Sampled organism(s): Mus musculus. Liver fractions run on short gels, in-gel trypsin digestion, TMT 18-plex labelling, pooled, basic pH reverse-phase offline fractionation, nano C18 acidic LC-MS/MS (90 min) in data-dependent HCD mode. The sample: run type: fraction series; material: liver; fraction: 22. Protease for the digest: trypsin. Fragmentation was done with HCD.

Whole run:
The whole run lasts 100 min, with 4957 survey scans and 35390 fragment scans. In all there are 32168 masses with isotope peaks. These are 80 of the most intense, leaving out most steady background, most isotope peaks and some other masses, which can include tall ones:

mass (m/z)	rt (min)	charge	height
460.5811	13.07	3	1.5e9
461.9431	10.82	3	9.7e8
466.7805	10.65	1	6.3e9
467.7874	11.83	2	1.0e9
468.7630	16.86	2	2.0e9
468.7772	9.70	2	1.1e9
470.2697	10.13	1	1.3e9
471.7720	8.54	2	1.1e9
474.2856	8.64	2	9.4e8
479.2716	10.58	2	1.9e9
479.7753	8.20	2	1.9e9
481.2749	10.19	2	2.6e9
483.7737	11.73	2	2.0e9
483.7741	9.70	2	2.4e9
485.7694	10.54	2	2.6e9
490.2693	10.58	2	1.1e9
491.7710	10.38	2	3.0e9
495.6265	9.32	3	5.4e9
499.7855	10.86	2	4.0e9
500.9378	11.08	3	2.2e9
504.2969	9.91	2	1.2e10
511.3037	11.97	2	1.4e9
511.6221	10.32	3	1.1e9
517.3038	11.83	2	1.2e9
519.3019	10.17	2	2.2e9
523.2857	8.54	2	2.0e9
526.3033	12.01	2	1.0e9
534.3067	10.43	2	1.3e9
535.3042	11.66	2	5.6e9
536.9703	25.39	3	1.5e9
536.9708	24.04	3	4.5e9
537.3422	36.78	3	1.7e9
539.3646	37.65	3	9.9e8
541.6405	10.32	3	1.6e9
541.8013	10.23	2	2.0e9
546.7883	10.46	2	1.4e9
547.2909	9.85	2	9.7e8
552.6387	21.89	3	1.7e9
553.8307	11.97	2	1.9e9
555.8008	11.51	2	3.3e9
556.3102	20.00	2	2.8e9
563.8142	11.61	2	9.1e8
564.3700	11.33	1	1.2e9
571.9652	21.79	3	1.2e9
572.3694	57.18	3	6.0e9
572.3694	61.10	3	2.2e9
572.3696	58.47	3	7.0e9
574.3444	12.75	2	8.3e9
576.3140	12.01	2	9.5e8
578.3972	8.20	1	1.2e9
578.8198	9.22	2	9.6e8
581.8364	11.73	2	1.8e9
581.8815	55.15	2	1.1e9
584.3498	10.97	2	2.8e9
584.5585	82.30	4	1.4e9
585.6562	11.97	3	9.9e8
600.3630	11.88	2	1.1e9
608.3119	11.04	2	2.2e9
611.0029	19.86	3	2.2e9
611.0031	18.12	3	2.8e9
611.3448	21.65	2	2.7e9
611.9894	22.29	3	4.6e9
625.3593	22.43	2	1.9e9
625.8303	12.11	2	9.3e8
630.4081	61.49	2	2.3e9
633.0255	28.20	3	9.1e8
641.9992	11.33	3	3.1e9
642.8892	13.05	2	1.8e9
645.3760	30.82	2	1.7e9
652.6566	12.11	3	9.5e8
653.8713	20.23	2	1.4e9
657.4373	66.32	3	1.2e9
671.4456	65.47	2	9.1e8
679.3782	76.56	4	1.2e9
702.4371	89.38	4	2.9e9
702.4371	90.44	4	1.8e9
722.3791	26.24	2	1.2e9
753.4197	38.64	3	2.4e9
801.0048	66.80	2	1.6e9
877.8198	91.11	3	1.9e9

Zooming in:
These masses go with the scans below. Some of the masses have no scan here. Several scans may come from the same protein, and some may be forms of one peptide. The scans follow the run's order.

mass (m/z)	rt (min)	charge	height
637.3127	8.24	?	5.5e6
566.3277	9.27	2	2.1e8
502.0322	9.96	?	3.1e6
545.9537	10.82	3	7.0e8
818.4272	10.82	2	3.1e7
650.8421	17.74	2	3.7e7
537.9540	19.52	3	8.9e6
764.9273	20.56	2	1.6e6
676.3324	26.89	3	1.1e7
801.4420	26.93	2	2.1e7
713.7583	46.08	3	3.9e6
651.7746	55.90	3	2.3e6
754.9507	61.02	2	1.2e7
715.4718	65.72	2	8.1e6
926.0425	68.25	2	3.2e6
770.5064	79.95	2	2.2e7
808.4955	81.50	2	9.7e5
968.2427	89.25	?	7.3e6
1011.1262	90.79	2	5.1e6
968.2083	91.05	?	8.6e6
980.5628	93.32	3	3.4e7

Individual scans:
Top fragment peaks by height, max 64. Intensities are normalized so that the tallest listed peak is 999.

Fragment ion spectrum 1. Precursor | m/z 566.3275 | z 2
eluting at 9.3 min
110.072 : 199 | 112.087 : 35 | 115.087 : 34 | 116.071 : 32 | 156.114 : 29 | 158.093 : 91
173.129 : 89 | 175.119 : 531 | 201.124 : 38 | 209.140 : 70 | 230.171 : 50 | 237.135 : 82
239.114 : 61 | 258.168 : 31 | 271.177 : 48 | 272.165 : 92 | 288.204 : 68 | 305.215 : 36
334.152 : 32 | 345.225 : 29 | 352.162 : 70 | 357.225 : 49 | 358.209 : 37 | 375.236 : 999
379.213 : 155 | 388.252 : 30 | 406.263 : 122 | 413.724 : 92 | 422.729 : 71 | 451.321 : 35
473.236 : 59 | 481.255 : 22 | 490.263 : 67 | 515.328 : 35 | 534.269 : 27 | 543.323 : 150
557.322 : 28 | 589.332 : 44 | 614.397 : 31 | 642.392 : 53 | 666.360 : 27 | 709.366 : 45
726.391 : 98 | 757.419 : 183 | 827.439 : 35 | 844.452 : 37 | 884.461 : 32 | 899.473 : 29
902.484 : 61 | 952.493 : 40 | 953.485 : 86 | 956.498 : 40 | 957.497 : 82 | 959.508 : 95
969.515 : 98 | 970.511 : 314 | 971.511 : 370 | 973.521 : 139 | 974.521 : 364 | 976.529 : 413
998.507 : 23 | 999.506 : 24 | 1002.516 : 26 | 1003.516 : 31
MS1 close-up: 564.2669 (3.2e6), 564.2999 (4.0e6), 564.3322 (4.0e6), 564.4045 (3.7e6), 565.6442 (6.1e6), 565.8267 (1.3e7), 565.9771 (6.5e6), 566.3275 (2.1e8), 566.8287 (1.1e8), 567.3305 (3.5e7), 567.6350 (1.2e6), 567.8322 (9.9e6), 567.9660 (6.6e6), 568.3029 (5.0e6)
Identified fragments: 175.119 y(1), 288.204 y(2), 375.236 y(3), 490.263 y(4), 589.332 y(5), 726.391 y(6), 406.263 b(1), 543.323 b(2), 642.392 b(3), 757.419 b(4), 379.213 b(4) 2+, 844.452 b(5), 422.729 b(5) 2+, 158.093 y(1)-NH3, 271.177 y(2)-NH3, 357.225 y(3)-H2O, 358.209 y(3)-NH3, 473.236 y(4)-NH3, 709.366 y(6)-NH3, 413.724 b(5)-H2O 2+, 515.328 a(2), 614.397 a(3), 557.322 p-H2O 2+, 173.129 internal SL-CO, 201.124 internal SL, 209.140 internal HV-CO, 237.135 internal HV, 352.162 internal HVD, 110.072 imm H, 112.087 imm R-NH3, 305.215 tag ion
Proposed peptide: [TMTpro]-THVDSLR, very high, 99%

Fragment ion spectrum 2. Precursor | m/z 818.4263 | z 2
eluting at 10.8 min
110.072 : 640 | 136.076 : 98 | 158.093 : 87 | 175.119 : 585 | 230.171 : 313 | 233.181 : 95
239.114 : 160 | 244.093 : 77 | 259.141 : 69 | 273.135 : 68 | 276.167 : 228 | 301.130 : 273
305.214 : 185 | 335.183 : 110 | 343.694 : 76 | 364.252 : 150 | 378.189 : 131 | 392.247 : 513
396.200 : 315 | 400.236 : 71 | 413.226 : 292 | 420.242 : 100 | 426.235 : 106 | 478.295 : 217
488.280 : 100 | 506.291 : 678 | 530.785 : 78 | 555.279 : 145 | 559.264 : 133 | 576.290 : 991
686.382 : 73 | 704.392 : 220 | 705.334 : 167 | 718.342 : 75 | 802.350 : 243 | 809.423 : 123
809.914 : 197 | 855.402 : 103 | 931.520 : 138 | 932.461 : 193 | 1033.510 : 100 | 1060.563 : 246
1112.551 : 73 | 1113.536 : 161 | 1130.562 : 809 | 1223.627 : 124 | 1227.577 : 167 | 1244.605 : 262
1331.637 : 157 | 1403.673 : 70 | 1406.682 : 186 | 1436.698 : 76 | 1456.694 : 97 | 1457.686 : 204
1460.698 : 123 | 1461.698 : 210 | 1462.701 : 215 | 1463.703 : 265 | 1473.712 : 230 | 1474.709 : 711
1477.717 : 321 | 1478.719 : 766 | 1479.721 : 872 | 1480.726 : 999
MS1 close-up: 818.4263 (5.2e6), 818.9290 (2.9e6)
Identified fragments: 175.119 y(1), 276.167 y(2), 413.226 y(3), 576.290 y(4), 705.334 y(5), 932.461 y(7), 1033.510 y(8), 1130.562 y(9), 1244.605 y(10), 392.247 b(1), 506.291 b(2), 704.392 b(4), 931.520 b(6), 1060.563 b(7), 1223.627 b(8), 158.093 y(1)-NH3, 259.141 y(2)-NH3, 396.200 y(3)-NH3, 559.264 y(4)-NH3, 802.350 y(6)-NH3, 1112.551 y(9)-H2O, 1113.536 y(9)-NH3, 1227.577 y(10)-NH3, 488.280 b(2)-H2O, 686.382 b(4)-H2O, 364.252 a(1), 478.295 a(2), 809.423 p-H2O 2+, 809.914 p-NH3 2+, 239.114 internal HT, 244.093 internal NE, 273.135 internal YH-CO, 301.130 internal YH, 426.235 internal NPTL, 555.279 internal PTLNE, 718.342 internal PTLNEY, 110.072 imm H, 136.076 imm Y, 305.214 tag ion
Proposed peptide: [TMTpro]-SNPTLNEYHTR, very high, 99%

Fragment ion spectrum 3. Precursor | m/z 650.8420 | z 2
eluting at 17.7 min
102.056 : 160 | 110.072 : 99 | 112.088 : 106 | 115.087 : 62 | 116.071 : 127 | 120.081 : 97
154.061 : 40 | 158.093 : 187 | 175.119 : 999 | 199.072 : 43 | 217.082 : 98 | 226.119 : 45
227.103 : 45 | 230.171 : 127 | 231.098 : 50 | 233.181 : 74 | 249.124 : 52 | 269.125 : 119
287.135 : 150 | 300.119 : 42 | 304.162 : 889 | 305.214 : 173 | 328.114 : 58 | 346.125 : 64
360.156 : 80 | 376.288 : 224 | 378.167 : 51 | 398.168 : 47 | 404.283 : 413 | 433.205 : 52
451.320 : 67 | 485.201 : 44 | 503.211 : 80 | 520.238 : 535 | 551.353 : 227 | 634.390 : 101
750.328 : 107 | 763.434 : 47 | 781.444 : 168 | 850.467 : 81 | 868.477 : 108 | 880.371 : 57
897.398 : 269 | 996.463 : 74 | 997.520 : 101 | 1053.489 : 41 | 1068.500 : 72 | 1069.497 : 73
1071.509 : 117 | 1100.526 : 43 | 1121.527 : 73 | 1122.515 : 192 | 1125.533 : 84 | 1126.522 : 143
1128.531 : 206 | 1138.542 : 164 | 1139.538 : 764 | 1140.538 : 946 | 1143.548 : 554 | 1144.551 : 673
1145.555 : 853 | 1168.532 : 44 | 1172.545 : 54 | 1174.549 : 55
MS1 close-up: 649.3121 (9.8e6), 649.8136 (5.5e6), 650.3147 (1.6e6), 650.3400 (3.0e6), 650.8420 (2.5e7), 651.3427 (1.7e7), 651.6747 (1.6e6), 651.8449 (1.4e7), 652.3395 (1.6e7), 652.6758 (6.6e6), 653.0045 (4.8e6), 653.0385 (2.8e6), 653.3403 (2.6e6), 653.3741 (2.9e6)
Identified fragments: 175.119 y(1), 304.162 y(2), 433.205 y(3), 520.238 y(4), 750.328 y(6), 897.398 y(7), 404.283 b(1), 551.353 b(2), 781.444 b(4), 868.477 b(5), 997.520 b(6), 158.093 y(1)-NH3, 287.135 y(2)-NH3, 503.211 y(4)-NH3, 880.371 y(7)-NH3, 634.390 b(3)-H2O, 763.434 b(4)-H2O, 850.467 b(5)-H2O, 376.288 a(1), 199.072 internal ES-H2O, 217.082 internal ES, 231.098 internal TE, 249.124 internal FT, 328.114 internal ESE-H2O, 346.125 internal ESE, 360.156 internal FTE-H2O, 378.167 internal FTE, 102.056 imm E, 112.088 imm R-NH3, 120.081 imm F, 305.214 tag ion
Proposed peptide: [TMTpro]-VFTESEER, very high, 99%

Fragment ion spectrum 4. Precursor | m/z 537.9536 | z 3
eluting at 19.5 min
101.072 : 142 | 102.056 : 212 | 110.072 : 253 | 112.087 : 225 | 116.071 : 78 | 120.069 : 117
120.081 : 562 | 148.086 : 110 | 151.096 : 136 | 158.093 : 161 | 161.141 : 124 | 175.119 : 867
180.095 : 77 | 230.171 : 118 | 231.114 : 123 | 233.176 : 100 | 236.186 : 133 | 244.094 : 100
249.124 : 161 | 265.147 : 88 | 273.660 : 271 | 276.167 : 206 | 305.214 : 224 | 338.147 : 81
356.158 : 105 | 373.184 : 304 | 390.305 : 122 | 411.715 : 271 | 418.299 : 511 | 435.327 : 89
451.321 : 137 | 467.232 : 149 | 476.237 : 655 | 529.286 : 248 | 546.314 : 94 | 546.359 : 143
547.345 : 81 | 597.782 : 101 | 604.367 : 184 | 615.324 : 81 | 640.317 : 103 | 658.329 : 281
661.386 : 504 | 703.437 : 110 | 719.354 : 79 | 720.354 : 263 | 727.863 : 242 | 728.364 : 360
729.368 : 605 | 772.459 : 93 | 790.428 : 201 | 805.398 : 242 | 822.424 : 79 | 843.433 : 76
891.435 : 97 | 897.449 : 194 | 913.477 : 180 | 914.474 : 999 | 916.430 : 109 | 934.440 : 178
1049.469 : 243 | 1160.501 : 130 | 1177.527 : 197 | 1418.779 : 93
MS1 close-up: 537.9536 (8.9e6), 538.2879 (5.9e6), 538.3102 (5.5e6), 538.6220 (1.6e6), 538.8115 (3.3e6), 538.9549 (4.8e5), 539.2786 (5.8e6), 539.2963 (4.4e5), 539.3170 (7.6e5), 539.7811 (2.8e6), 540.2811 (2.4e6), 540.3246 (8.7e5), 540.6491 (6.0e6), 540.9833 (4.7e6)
Identified fragments: 175.119 y(1), 276.167 y(2), 546.314 y(4), 273.660 y(4) 2+, 822.424 y(6), 411.715 y(6) 2+, 476.237 y(7) 2+, 597.782 y(9) 2+, 418.299 b(1), 546.359 b(2), 661.386 b(3), 790.428 b(4), 158.093 y(1)-NH3, 529.286 y(4)-NH3, 265.147 y(4)-NH3 2+, 658.329 y(5)-NH3, 805.398 y(6)-NH3, 934.440 y(7)-NH3, 467.232 y(7)-H2O 2+, 1049.469 y(8)-NH3, 1177.527 y(9)-NH3, 390.305 a(1), 244.094 internal QD, 101.072 imm Q, 102.056 imm E, 112.087 imm R-NH3, 120.081 imm F, 305.214 tag ion
Proposed peptide: [TMTpro]-LQDEFENRTR, very high, 99%

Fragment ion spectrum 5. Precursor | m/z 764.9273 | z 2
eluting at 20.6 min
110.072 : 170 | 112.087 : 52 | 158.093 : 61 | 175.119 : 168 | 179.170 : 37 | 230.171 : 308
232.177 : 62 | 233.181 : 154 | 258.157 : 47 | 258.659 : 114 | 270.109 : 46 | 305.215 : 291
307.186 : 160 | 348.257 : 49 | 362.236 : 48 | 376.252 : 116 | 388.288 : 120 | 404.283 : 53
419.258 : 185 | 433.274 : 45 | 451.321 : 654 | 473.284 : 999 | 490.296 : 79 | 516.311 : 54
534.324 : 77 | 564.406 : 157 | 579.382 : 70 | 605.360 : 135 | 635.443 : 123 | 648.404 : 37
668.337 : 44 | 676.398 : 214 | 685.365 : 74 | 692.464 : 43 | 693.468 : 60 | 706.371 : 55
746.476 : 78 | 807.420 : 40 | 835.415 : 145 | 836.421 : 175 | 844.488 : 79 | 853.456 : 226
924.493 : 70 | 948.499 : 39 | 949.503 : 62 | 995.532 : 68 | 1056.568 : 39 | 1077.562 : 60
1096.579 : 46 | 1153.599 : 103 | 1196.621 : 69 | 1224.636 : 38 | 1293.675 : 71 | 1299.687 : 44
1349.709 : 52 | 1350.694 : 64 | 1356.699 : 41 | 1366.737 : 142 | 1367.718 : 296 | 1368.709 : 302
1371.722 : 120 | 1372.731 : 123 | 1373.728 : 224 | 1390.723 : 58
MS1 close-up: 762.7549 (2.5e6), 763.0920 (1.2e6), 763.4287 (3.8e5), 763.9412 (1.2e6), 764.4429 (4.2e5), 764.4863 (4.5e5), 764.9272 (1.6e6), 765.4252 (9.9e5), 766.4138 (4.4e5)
Identified fragments: 175.119 y(1), 473.284 y(5), 685.365 y(7), 853.456 y(9), 924.493 y(10), 995.532 y(11), 1096.579 y(12), 1153.599 y(13), 376.252 b(1), 433.274 b(2), 534.324 b(3), 605.360 b(4), 676.398 b(5), 844.488 b(7), 1056.568 b(9), 158.093 y(1)-NH3, 668.337 y(7)-NH3, 516.311 b(3)-H2O, 348.257 a(1), 648.404 a(5), 270.109 internal PDG, 112.087 imm R-NH3, 305.215 tag ion
Proposed peptide: [TMTpro]-AGTAAPAPDGLAGR, very high, 99%

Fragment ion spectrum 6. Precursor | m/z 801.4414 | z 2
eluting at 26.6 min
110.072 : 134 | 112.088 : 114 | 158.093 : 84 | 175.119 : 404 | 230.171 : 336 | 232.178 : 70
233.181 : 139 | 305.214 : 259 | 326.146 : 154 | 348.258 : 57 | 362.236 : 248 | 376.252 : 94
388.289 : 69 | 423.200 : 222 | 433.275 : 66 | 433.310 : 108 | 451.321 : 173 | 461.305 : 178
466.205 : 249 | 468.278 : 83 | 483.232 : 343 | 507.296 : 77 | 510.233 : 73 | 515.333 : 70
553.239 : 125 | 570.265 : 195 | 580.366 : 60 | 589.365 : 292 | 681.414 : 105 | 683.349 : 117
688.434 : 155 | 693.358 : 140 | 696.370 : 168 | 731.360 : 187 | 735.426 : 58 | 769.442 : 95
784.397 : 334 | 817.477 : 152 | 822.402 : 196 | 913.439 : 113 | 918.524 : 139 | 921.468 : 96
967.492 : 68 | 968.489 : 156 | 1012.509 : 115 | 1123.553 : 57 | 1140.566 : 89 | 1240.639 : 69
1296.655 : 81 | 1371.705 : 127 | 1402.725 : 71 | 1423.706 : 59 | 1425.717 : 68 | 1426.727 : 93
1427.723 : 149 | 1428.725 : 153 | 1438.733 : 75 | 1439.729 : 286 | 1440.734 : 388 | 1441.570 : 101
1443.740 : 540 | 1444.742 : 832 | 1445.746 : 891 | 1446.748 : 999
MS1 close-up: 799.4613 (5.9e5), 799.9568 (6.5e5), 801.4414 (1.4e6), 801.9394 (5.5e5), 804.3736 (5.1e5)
Identified fragments: 451.321 y(1), 580.366 y(2), 681.414 y(3), 376.252 b(1), 507.296 b(2), 693.358 b(4), 822.402 b(5), 921.468 b(6), 433.310 y(1)-H2O, 348.258 a(1), 305.214 tag ion
Proposed peptide: [TMTpro]-AMADEVTEK[TMTpro], high, 90%

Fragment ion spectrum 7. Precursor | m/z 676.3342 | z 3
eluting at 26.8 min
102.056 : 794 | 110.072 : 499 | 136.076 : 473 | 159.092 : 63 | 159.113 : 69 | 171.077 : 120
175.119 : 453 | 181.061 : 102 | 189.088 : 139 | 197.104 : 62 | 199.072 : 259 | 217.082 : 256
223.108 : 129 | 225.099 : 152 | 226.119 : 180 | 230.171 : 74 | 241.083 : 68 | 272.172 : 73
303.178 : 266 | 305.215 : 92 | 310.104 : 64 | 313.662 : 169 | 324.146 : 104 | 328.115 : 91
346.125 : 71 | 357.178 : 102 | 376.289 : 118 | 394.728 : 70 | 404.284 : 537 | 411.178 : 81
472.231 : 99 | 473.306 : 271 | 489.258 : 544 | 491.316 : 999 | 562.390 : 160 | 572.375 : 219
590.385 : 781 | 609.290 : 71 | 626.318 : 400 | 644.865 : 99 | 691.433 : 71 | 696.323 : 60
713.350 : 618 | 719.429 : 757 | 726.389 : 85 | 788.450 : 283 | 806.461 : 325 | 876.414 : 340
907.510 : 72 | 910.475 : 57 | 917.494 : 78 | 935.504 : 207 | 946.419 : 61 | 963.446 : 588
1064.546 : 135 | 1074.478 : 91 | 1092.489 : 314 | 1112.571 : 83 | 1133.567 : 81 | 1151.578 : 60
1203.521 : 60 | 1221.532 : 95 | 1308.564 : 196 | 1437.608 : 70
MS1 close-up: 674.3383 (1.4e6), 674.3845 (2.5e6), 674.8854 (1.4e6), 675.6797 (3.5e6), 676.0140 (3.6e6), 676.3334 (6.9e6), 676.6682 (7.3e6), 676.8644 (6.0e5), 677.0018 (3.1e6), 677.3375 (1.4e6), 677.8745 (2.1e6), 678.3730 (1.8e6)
Identified fragments: 175.119 y(1), 303.178 y(2), 489.258 y(3), 626.318 y(4), 313.662 y(4) 2+, 713.350 y(5), 357.178 y(5) 2+, 876.414 y(6), 963.446 y(7), 1092.489 y(8), 1221.532 y(9), 1308.564 y(10), 1437.608 y(11), 404.284 b(1), 491.316 b(2), 590.385 b(3), 719.429 b(4), 806.461 b(5), 935.504 b(6), 1064.546 b(7), 1151.578 b(8), 472.231 y(3)-NH3, 609.290 y(4)-NH3, 696.323 y(5)-NH3, 946.419 y(7)-NH3, 1074.478 y(8)-H2O, 1203.521 y(9)-H2O, 473.306 b(2)-H2O, 572.375 b(3)-H2O, 788.450 b(5)-H2O, 917.494 b(6)-H2O, 1133.567 b(8)-H2O, 376.289 a(1), 562.390 a(3), 691.433 a(4), 907.510 a(6), 189.088 internal ES-CO, 197.104 internal SH-CO, 199.072 internal ES-H2O, 217.082 internal ES, 225.099 internal SH, 324.146 internal HW, 328.115 internal ESE-H2O, 346.125 internal ESE, 411.178 internal SHW, 102.056 imm E, 110.072 imm H, 136.076 imm Y, 159.092 imm W, 305.215 tag ion
Proposed peptide: [TMTpro]-VSVESEESYSHWQR, very high, 99%

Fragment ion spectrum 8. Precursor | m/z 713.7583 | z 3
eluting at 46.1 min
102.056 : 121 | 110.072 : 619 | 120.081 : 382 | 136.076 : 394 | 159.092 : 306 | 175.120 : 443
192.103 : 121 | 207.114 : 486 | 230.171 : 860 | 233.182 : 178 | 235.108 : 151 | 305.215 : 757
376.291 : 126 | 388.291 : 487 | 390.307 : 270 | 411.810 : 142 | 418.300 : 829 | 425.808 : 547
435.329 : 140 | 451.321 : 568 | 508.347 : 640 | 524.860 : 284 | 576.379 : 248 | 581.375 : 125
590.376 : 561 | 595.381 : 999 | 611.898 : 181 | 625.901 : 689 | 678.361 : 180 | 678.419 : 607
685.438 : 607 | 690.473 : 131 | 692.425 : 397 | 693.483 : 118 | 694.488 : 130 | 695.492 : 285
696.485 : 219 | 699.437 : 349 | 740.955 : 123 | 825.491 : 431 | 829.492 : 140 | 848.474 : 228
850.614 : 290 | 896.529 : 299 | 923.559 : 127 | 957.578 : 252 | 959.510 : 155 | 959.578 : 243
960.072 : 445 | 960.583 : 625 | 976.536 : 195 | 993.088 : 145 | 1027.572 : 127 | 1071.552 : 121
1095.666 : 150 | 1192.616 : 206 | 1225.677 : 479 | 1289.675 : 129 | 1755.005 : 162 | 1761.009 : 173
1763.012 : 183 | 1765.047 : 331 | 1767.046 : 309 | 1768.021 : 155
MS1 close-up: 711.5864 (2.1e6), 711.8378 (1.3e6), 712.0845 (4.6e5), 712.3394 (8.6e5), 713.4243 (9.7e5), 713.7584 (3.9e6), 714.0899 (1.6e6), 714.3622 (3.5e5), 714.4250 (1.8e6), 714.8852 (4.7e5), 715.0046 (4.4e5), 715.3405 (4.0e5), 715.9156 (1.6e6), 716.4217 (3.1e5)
Identified fragments: 451.321 y(1), 508.347 y(2), 595.381 y(3), 1192.616 y(8), 1289.675 y(9), 418.300 b(1), 850.614 b(2), 425.808 b(2) 2+, 524.860 b(4) 2+, 590.376 b(5) 2+, 625.901 b(6) 2+, 699.437 b(7) 2+, 678.419 y(4)-CH4SO, 825.491 y(5)-CH4SO, 896.529 y(6)-CH4SO, 1027.572 y(7)-CH4SO, 1225.677 y(9)-CH4SO, 581.375 b(5)-H2O 2+, 390.307 a(1), 692.425 p-CH4SO 3+, 120.081 imm F
Proposed peptide: [TMTpro]-LK[TMTpro]PTMAFM[Oxidation]SGK[TMTpro], very high, 99%

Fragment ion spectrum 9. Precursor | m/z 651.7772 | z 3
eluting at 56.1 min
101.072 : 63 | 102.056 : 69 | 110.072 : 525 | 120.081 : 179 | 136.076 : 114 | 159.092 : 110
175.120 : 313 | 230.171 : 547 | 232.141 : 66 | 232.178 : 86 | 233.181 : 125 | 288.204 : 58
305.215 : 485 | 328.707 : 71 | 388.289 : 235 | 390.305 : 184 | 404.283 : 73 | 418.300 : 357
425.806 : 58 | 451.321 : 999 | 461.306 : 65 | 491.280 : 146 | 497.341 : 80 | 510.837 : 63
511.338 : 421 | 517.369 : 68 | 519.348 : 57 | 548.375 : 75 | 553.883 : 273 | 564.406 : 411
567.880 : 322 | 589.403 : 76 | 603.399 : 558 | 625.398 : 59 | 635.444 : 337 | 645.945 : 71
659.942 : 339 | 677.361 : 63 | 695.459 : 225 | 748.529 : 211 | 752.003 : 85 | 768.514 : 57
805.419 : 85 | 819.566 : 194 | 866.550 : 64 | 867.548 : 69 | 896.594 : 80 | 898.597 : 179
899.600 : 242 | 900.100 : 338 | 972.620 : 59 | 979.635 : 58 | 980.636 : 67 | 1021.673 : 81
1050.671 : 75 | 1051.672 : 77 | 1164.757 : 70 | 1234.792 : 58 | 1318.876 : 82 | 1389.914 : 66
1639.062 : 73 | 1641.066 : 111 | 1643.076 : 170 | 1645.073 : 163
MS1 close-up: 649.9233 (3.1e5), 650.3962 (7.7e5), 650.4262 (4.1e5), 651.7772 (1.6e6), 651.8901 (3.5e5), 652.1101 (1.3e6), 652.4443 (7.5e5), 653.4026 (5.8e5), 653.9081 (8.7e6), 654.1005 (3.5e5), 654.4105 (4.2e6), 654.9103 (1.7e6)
Identified fragments: 451.321 y(1), 564.406 y(2), 635.444 y(3), 748.529 y(4), 819.566 y(5), 768.514 y(9) 2+, 418.300 b(1), 425.806 b(2) 2+, 1021.673 b(4), 511.338 b(4) 2+, 567.880 b(5) 2+, 603.399 b(6) 2+, 1318.876 b(7), 659.942 b(7) 2+, 1389.914 b(8), 695.459 b(8) 2+, 752.003 b(9) 2+, 390.305 a(1), 305.215 tag ion
Proposed peptide: [TMTpro]-IK[TMTpro]GNIALAIK[TMTpro], very high, 99%

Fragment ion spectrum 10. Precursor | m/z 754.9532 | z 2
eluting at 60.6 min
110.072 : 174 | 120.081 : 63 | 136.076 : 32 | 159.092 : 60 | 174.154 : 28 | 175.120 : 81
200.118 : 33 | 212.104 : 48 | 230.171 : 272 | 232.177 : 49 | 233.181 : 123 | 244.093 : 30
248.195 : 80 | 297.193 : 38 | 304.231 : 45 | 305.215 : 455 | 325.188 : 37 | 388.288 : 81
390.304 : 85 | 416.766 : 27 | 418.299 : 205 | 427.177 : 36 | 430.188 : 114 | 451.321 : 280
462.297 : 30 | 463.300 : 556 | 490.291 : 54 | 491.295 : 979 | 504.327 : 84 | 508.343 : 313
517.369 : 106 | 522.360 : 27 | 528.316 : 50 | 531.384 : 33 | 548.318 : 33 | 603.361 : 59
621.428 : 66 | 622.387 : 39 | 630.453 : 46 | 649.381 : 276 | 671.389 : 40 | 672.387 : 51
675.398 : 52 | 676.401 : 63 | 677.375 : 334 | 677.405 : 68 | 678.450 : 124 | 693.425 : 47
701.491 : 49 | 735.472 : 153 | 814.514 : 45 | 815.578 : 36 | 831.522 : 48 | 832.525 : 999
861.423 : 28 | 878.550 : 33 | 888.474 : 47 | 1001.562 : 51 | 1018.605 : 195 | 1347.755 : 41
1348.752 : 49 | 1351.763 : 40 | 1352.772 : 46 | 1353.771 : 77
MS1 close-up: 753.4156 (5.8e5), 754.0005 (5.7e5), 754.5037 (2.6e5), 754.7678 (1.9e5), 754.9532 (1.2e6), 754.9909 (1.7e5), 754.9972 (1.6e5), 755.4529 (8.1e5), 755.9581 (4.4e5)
Identified fragments: 451.321 y(1), 508.343 y(2), 621.428 y(3), 678.450 y(4), 735.472 y(5), 832.525 y(6), 416.766 y(6) 2+, 1018.605 y(7), 491.295 b(1), 677.375 b(2), 888.474 b(5), 1001.562 b(6), 463.300 a(1), 649.381 a(2), 212.104 internal PGG, 325.188 internal PGGL, 159.092 imm W, 305.215 tag ion
Proposed peptide: [TMTpro]-WWPGGLGK[TMTpro], very high, 99%

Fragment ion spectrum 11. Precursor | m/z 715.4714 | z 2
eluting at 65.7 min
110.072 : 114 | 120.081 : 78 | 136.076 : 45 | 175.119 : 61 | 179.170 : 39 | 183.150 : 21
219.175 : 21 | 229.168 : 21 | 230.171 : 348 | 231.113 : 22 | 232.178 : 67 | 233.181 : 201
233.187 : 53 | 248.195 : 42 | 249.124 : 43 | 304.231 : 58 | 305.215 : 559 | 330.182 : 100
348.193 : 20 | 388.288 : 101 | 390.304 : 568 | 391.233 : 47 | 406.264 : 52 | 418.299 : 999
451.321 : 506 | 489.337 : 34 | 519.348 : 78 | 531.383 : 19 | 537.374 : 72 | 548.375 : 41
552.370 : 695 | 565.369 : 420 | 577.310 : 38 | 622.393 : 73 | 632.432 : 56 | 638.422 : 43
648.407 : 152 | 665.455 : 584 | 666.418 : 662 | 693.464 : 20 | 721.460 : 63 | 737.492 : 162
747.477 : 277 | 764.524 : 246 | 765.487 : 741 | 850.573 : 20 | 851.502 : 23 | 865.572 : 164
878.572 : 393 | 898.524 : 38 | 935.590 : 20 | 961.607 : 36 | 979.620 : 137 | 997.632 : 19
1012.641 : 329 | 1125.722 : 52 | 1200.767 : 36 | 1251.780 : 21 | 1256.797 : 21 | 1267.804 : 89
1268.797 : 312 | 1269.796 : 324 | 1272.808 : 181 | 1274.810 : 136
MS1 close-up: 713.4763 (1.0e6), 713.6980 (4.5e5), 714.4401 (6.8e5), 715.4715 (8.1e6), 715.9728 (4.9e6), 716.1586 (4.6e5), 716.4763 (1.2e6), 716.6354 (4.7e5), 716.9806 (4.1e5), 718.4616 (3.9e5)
Identified fragments: 451.321 y(1), 552.370 y(2), 665.455 y(3), 764.524 y(4), 865.572 y(5), 1012.641 y(6), 418.299 b(1), 565.369 b(2), 666.418 b(3), 765.487 b(4), 878.572 b(5), 979.620 b(6), 648.407 b(3)-H2O, 747.477 b(4)-H2O, 961.607 b(6)-H2O, 390.304 a(1), 537.374 a(2), 638.422 a(3), 737.492 a(4), 850.573 a(5), 231.113 internal FT-H2O, 249.124 internal FT, 330.182 internal FTV-H2O, 348.193 internal FTV, 120.081 imm F, 305.215 tag ion
Proposed peptide: [TMTpro]-IFTVITK[TMTpro], very high, 99%

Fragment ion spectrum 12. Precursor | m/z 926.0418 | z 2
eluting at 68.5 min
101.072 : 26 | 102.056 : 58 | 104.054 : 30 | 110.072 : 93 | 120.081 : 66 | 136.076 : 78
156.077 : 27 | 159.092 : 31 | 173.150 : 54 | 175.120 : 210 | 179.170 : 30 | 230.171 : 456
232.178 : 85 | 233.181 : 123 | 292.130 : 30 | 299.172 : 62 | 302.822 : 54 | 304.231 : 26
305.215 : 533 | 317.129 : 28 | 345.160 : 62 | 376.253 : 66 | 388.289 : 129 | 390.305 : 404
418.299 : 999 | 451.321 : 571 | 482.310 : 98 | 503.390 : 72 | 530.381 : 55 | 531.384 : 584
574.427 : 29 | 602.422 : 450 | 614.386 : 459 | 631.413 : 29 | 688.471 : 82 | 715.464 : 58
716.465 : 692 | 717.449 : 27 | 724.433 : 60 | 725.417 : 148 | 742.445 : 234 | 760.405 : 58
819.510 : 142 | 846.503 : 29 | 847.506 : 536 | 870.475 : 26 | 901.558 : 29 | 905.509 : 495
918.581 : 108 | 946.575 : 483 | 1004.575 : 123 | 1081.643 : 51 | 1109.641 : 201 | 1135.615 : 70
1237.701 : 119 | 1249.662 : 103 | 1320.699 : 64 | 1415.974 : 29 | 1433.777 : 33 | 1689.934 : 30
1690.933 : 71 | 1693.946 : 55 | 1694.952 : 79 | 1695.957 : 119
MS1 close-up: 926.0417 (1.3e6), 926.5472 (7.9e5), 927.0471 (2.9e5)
Identified fragments: 451.321 y(1), 614.386 y(2), 742.445 y(3), 905.509 y(4), 1004.575 y(5), 1135.615 y(6), 1249.662 y(7), 1320.699 y(8), 1433.777 y(9), 418.299 b(1), 531.384 b(2), 602.422 b(3), 716.465 b(4), 847.506 b(5), 946.575 b(6), 1109.641 b(7), 1237.701 b(8), 724.433 y(3)-H2O, 725.417 y(3)-NH3, 390.305 a(1), 503.390 a(2), 574.427 a(3), 688.471 a(4), 819.510 a(5), 918.581 a(6), 1081.643 a(7), 292.130 internal YQ, 299.172 internal LAN, 317.129 internal ANM, 345.160 internal NMV, 101.072 imm Q, 104.054 imm M, 136.076 imm Y, 305.215 tag ion
Proposed peptide: [TMTpro]-LLANMVYQYK[TMTpro], very high, 99%

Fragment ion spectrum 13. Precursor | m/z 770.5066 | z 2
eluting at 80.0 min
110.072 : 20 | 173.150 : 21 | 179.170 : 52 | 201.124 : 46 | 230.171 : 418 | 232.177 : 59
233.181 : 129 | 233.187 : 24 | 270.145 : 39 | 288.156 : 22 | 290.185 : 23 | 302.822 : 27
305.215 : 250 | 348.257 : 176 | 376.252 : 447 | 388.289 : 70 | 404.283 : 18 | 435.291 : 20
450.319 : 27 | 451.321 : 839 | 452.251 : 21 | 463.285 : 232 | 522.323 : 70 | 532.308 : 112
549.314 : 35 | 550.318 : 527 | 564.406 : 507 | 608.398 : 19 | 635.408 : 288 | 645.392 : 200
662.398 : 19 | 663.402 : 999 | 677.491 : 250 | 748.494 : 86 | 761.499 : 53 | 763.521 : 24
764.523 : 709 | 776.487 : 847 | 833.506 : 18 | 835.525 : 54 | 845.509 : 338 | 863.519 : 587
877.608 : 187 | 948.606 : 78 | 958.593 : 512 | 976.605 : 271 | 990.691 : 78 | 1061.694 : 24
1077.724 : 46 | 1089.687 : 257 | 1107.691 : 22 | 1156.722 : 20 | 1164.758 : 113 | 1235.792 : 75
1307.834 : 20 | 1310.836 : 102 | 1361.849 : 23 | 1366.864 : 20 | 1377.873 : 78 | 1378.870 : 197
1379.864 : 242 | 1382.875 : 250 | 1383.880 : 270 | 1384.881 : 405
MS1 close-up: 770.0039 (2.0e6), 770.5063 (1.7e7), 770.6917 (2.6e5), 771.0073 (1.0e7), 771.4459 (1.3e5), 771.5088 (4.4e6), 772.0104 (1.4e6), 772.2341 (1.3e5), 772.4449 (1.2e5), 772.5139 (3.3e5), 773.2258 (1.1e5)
Identified fragments: 451.321 y(1), 564.406 y(2), 677.491 y(3), 764.523 y(4), 877.608 y(5), 990.691 y(6), 1077.724 y(7), 1164.758 y(8), 376.252 b(1), 463.285 b(2), 550.318 b(3), 663.402 b(4), 776.487 b(5), 863.519 b(6), 976.605 b(7), 1089.687 b(8), 532.308 b(3)-H2O, 645.392 b(4)-H2O, 845.509 b(6)-H2O, 958.593 b(7)-H2O, 348.257 a(1), 435.291 a(2), 522.323 a(3), 635.408 a(4), 748.494 a(5), 835.525 a(6), 948.606 a(7), 1061.694 a(8), 761.499 p-H2O 2+, 201.124 internal SL, 270.145 internal SSL-H2O, 288.156 internal SSL, 305.215 tag ion
Proposed peptide: [TMTpro]-ASSLISLLK[TMTpro], very high, 99%

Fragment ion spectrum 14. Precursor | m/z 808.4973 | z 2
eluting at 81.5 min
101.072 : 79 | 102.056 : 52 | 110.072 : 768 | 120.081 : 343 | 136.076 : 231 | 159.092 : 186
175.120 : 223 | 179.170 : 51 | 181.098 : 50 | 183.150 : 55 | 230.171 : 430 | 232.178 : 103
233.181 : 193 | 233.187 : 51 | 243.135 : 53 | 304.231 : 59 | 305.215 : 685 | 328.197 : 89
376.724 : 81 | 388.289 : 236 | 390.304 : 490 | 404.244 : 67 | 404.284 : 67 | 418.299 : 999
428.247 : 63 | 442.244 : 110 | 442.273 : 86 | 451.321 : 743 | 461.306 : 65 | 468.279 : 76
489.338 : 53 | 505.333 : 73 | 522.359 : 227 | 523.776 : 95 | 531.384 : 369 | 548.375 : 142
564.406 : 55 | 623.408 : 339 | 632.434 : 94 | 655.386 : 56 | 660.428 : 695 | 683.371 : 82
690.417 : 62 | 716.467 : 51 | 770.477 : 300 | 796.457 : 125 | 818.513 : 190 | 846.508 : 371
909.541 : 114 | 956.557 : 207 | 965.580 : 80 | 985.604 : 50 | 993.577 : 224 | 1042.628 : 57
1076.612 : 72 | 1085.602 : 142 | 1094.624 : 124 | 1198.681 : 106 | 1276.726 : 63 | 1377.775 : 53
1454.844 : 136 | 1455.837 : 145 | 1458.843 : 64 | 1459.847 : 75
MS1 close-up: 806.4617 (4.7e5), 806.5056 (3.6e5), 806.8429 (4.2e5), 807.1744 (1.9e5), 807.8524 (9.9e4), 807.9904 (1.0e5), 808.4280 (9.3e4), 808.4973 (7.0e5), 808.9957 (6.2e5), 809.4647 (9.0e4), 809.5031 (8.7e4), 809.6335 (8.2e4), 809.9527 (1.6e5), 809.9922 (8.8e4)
Identified fragments: 451.321 y(1), 522.359 y(2), 623.408 y(3), 770.477 y(4), 956.557 y(5), 1085.602 y(6), 1198.681 y(7), 418.299 b(1), 531.384 b(2), 660.428 b(3), 846.508 b(4), 993.577 b(5), 1094.624 b(6), 505.333 y(2)-NH3, 1076.612 b(6)-H2O, 390.304 a(1), 632.434 a(3), 818.513 a(4), 965.580 a(5), 243.135 internal IE, 102.056 imm E, 120.081 imm F, 159.092 imm W, 305.215 tag ion
Proposed peptide: [TMTpro]-IIEWFTAK[TMTpro], high, 90%

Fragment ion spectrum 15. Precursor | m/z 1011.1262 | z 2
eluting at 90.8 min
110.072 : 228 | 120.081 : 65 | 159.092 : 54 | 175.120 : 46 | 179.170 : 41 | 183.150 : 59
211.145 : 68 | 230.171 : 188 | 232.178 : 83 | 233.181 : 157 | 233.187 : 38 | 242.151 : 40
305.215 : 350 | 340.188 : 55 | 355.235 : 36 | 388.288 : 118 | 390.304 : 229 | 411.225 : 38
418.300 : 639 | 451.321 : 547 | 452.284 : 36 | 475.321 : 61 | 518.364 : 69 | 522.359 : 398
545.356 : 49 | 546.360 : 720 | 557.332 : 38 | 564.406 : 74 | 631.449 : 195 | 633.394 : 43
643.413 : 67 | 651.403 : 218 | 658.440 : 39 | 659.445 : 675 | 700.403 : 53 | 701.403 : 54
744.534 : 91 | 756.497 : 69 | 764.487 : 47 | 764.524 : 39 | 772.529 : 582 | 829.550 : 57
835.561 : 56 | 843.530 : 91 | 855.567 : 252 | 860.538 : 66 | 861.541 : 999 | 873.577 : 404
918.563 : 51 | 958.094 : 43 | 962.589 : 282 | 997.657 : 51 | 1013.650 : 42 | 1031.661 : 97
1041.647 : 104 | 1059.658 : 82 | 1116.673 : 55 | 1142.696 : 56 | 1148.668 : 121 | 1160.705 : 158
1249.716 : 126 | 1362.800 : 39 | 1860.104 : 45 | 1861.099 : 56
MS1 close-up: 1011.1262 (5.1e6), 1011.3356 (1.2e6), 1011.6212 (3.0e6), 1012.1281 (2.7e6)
Identified fragments: 451.321 y(1), 522.359 y(2), 651.403 y(3), 764.487 y(4), 861.541 y(5), 962.589 y(6), 1148.668 y(7), 1249.716 y(8), 1362.800 y(9), 418.300 b(1), 546.360 b(2), 659.445 b(3), 772.529 b(4), 873.577 b(5), 1059.658 b(6), 1160.705 b(7), 633.394 y(3)-H2O, 843.530 y(5)-H2O, 855.567 b(5)-H2O, 1041.647 b(6)-H2O, 1142.696 b(7)-H2O, 390.304 a(1), 518.364 a(2), 631.449 a(3), 744.534 a(4), 1031.661 a(6), 183.150 internal PL-CO, 211.145 internal PL, 242.151 internal QL, 340.188 internal PLE, 355.235 internal QLL, 411.225 internal PLEA, 159.092 imm W, 305.215 tag ion
Proposed peptide: [TMTpro]-LQLLTWTPLEAK[TMTpro], very high, 99%

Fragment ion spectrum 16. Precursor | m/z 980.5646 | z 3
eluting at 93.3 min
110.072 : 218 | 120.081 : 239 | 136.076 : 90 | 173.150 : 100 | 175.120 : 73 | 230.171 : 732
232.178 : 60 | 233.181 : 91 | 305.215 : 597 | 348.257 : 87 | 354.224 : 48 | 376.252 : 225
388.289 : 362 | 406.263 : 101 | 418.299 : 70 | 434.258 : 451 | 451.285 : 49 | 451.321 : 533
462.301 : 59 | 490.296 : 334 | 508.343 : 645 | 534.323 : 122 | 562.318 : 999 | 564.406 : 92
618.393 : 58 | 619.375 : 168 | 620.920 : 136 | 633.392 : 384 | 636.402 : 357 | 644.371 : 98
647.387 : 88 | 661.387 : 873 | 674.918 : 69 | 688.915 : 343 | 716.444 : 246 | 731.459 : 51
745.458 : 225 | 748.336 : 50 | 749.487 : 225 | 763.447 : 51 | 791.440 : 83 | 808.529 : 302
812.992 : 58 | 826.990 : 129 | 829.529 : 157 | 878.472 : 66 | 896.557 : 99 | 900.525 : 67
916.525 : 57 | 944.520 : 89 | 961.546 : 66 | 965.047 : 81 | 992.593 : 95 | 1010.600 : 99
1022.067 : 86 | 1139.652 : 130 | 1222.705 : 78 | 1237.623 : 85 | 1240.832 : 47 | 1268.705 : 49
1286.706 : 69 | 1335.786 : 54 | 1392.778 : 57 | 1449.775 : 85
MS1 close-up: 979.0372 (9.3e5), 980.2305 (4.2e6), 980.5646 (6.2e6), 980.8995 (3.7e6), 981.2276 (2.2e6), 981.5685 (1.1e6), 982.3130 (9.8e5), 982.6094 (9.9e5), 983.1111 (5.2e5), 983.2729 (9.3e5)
Identified fragments: 451.321 y(1), 564.406 y(2), 808.529 y(4), 1240.832 y(5), 620.920 y(5) 2+, 376.252 b(1), 490.296 b(2), 644.371 b(4), 791.440 b(5), 878.472 b(6), 1237.623 b(9), 1139.652 y(14)-H2O 2+, 348.257 a(1), 462.301 a(2), 763.447 a(5), 120.081 imm F, 305.215 tag ion
Proposed peptide: [TMTpro]-ANPGFSMLDFLSDK[TMTpro]PFIK[TMTpro], very high, 98%
Looks chimeric with: [TMTpro]-EQVPWK[TMTpro]IYFENFLQGK[TMTpro] (3+), giving 508.343 y(2), 562.318 b(2), 636.402 y(3), 661.387 b(3), 749.487 y(4), 896.557 y(5), 944.520 b(5), 1010.600 y(6), 1286.706 y(8), 1449.775 y(9)

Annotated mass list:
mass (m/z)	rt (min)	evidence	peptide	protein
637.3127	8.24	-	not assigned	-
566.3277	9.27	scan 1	[TMTpro]-THVDSLR	Apoa1
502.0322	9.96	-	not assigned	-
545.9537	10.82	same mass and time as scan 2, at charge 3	[TMTpro]-SNPTLNEYHTR	Apoa1
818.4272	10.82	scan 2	[TMTpro]-SNPTLNEYHTR	Apoa1
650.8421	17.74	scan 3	[TMTpro]-VFTESEER	Plaa
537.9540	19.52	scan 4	[TMTpro]-LQDEFENRTR	Eif4g2
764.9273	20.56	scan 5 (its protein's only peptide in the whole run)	[TMTpro]-AGTAAPAPDGLAGR	Dpy19l1 (rests on one peptide)
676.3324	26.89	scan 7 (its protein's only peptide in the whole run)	[TMTpro]-VSVESEESYSHWQR	Suox (rests on one peptide)
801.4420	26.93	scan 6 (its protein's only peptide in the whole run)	[TMTpro]-AMADEVTEK[TMTpro]	Cav1 (rests on one peptide)
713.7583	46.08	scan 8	[TMTpro]-LK[TMTpro]PTMAFM[Oxidation]SGK[TMTpro]	Hsdl2
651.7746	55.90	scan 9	[TMTpro]-IK[TMTpro]GNIALAIK[TMTpro]	Hsdl2
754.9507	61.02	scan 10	[TMTpro]-WWPGGLGK[TMTpro]	Acox1
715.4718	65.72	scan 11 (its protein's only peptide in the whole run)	[TMTpro]-IFTVITK[TMTpro]	Rasa3 (rests on one peptide)
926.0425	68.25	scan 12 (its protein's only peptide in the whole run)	[TMTpro]-LLANMVYQYK[TMTpro]	Psmb5 (rests on one peptide)
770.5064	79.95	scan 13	[TMTpro]-ASSLISLLK[TMTpro]	Eif4g2
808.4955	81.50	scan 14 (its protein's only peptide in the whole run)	[TMTpro]-IIEWFTAK[TMTpro]	Enpp5 (rests on one peptide)
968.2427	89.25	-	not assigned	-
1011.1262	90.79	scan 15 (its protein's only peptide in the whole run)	[TMTpro]-LQLLTWTPLEAK[TMTpro]	Paxbp1 (rests on one peptide)
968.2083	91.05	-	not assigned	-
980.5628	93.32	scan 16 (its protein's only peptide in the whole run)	[TMTpro]-ANPGFSMLDFLSDK[TMTpro]PFIK[TMTpro]	Apmap (rests on one peptide)

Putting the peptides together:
- Scans 1 and 2: 2 peptides of Apolipoprotein A-I (Apoa1, Q00623). These scans cover residues 177-183 and 206-216 of its 264 residues.
- Scans 4 and 13: 2 peptides of Eukaryotic translation initiation factor 4 gamma 2 (Eif4g2, Q62448). These scans cover residues 171-180 and 599-607 of its 906 residues.
- Scans 8 and 9: 2 peptides of Hydroxysteroid dehydrogenase-like protein 2 (Hsdl2, Q2TPA8). These scans cover residues 456-466 and 469-478 of its 490 residues.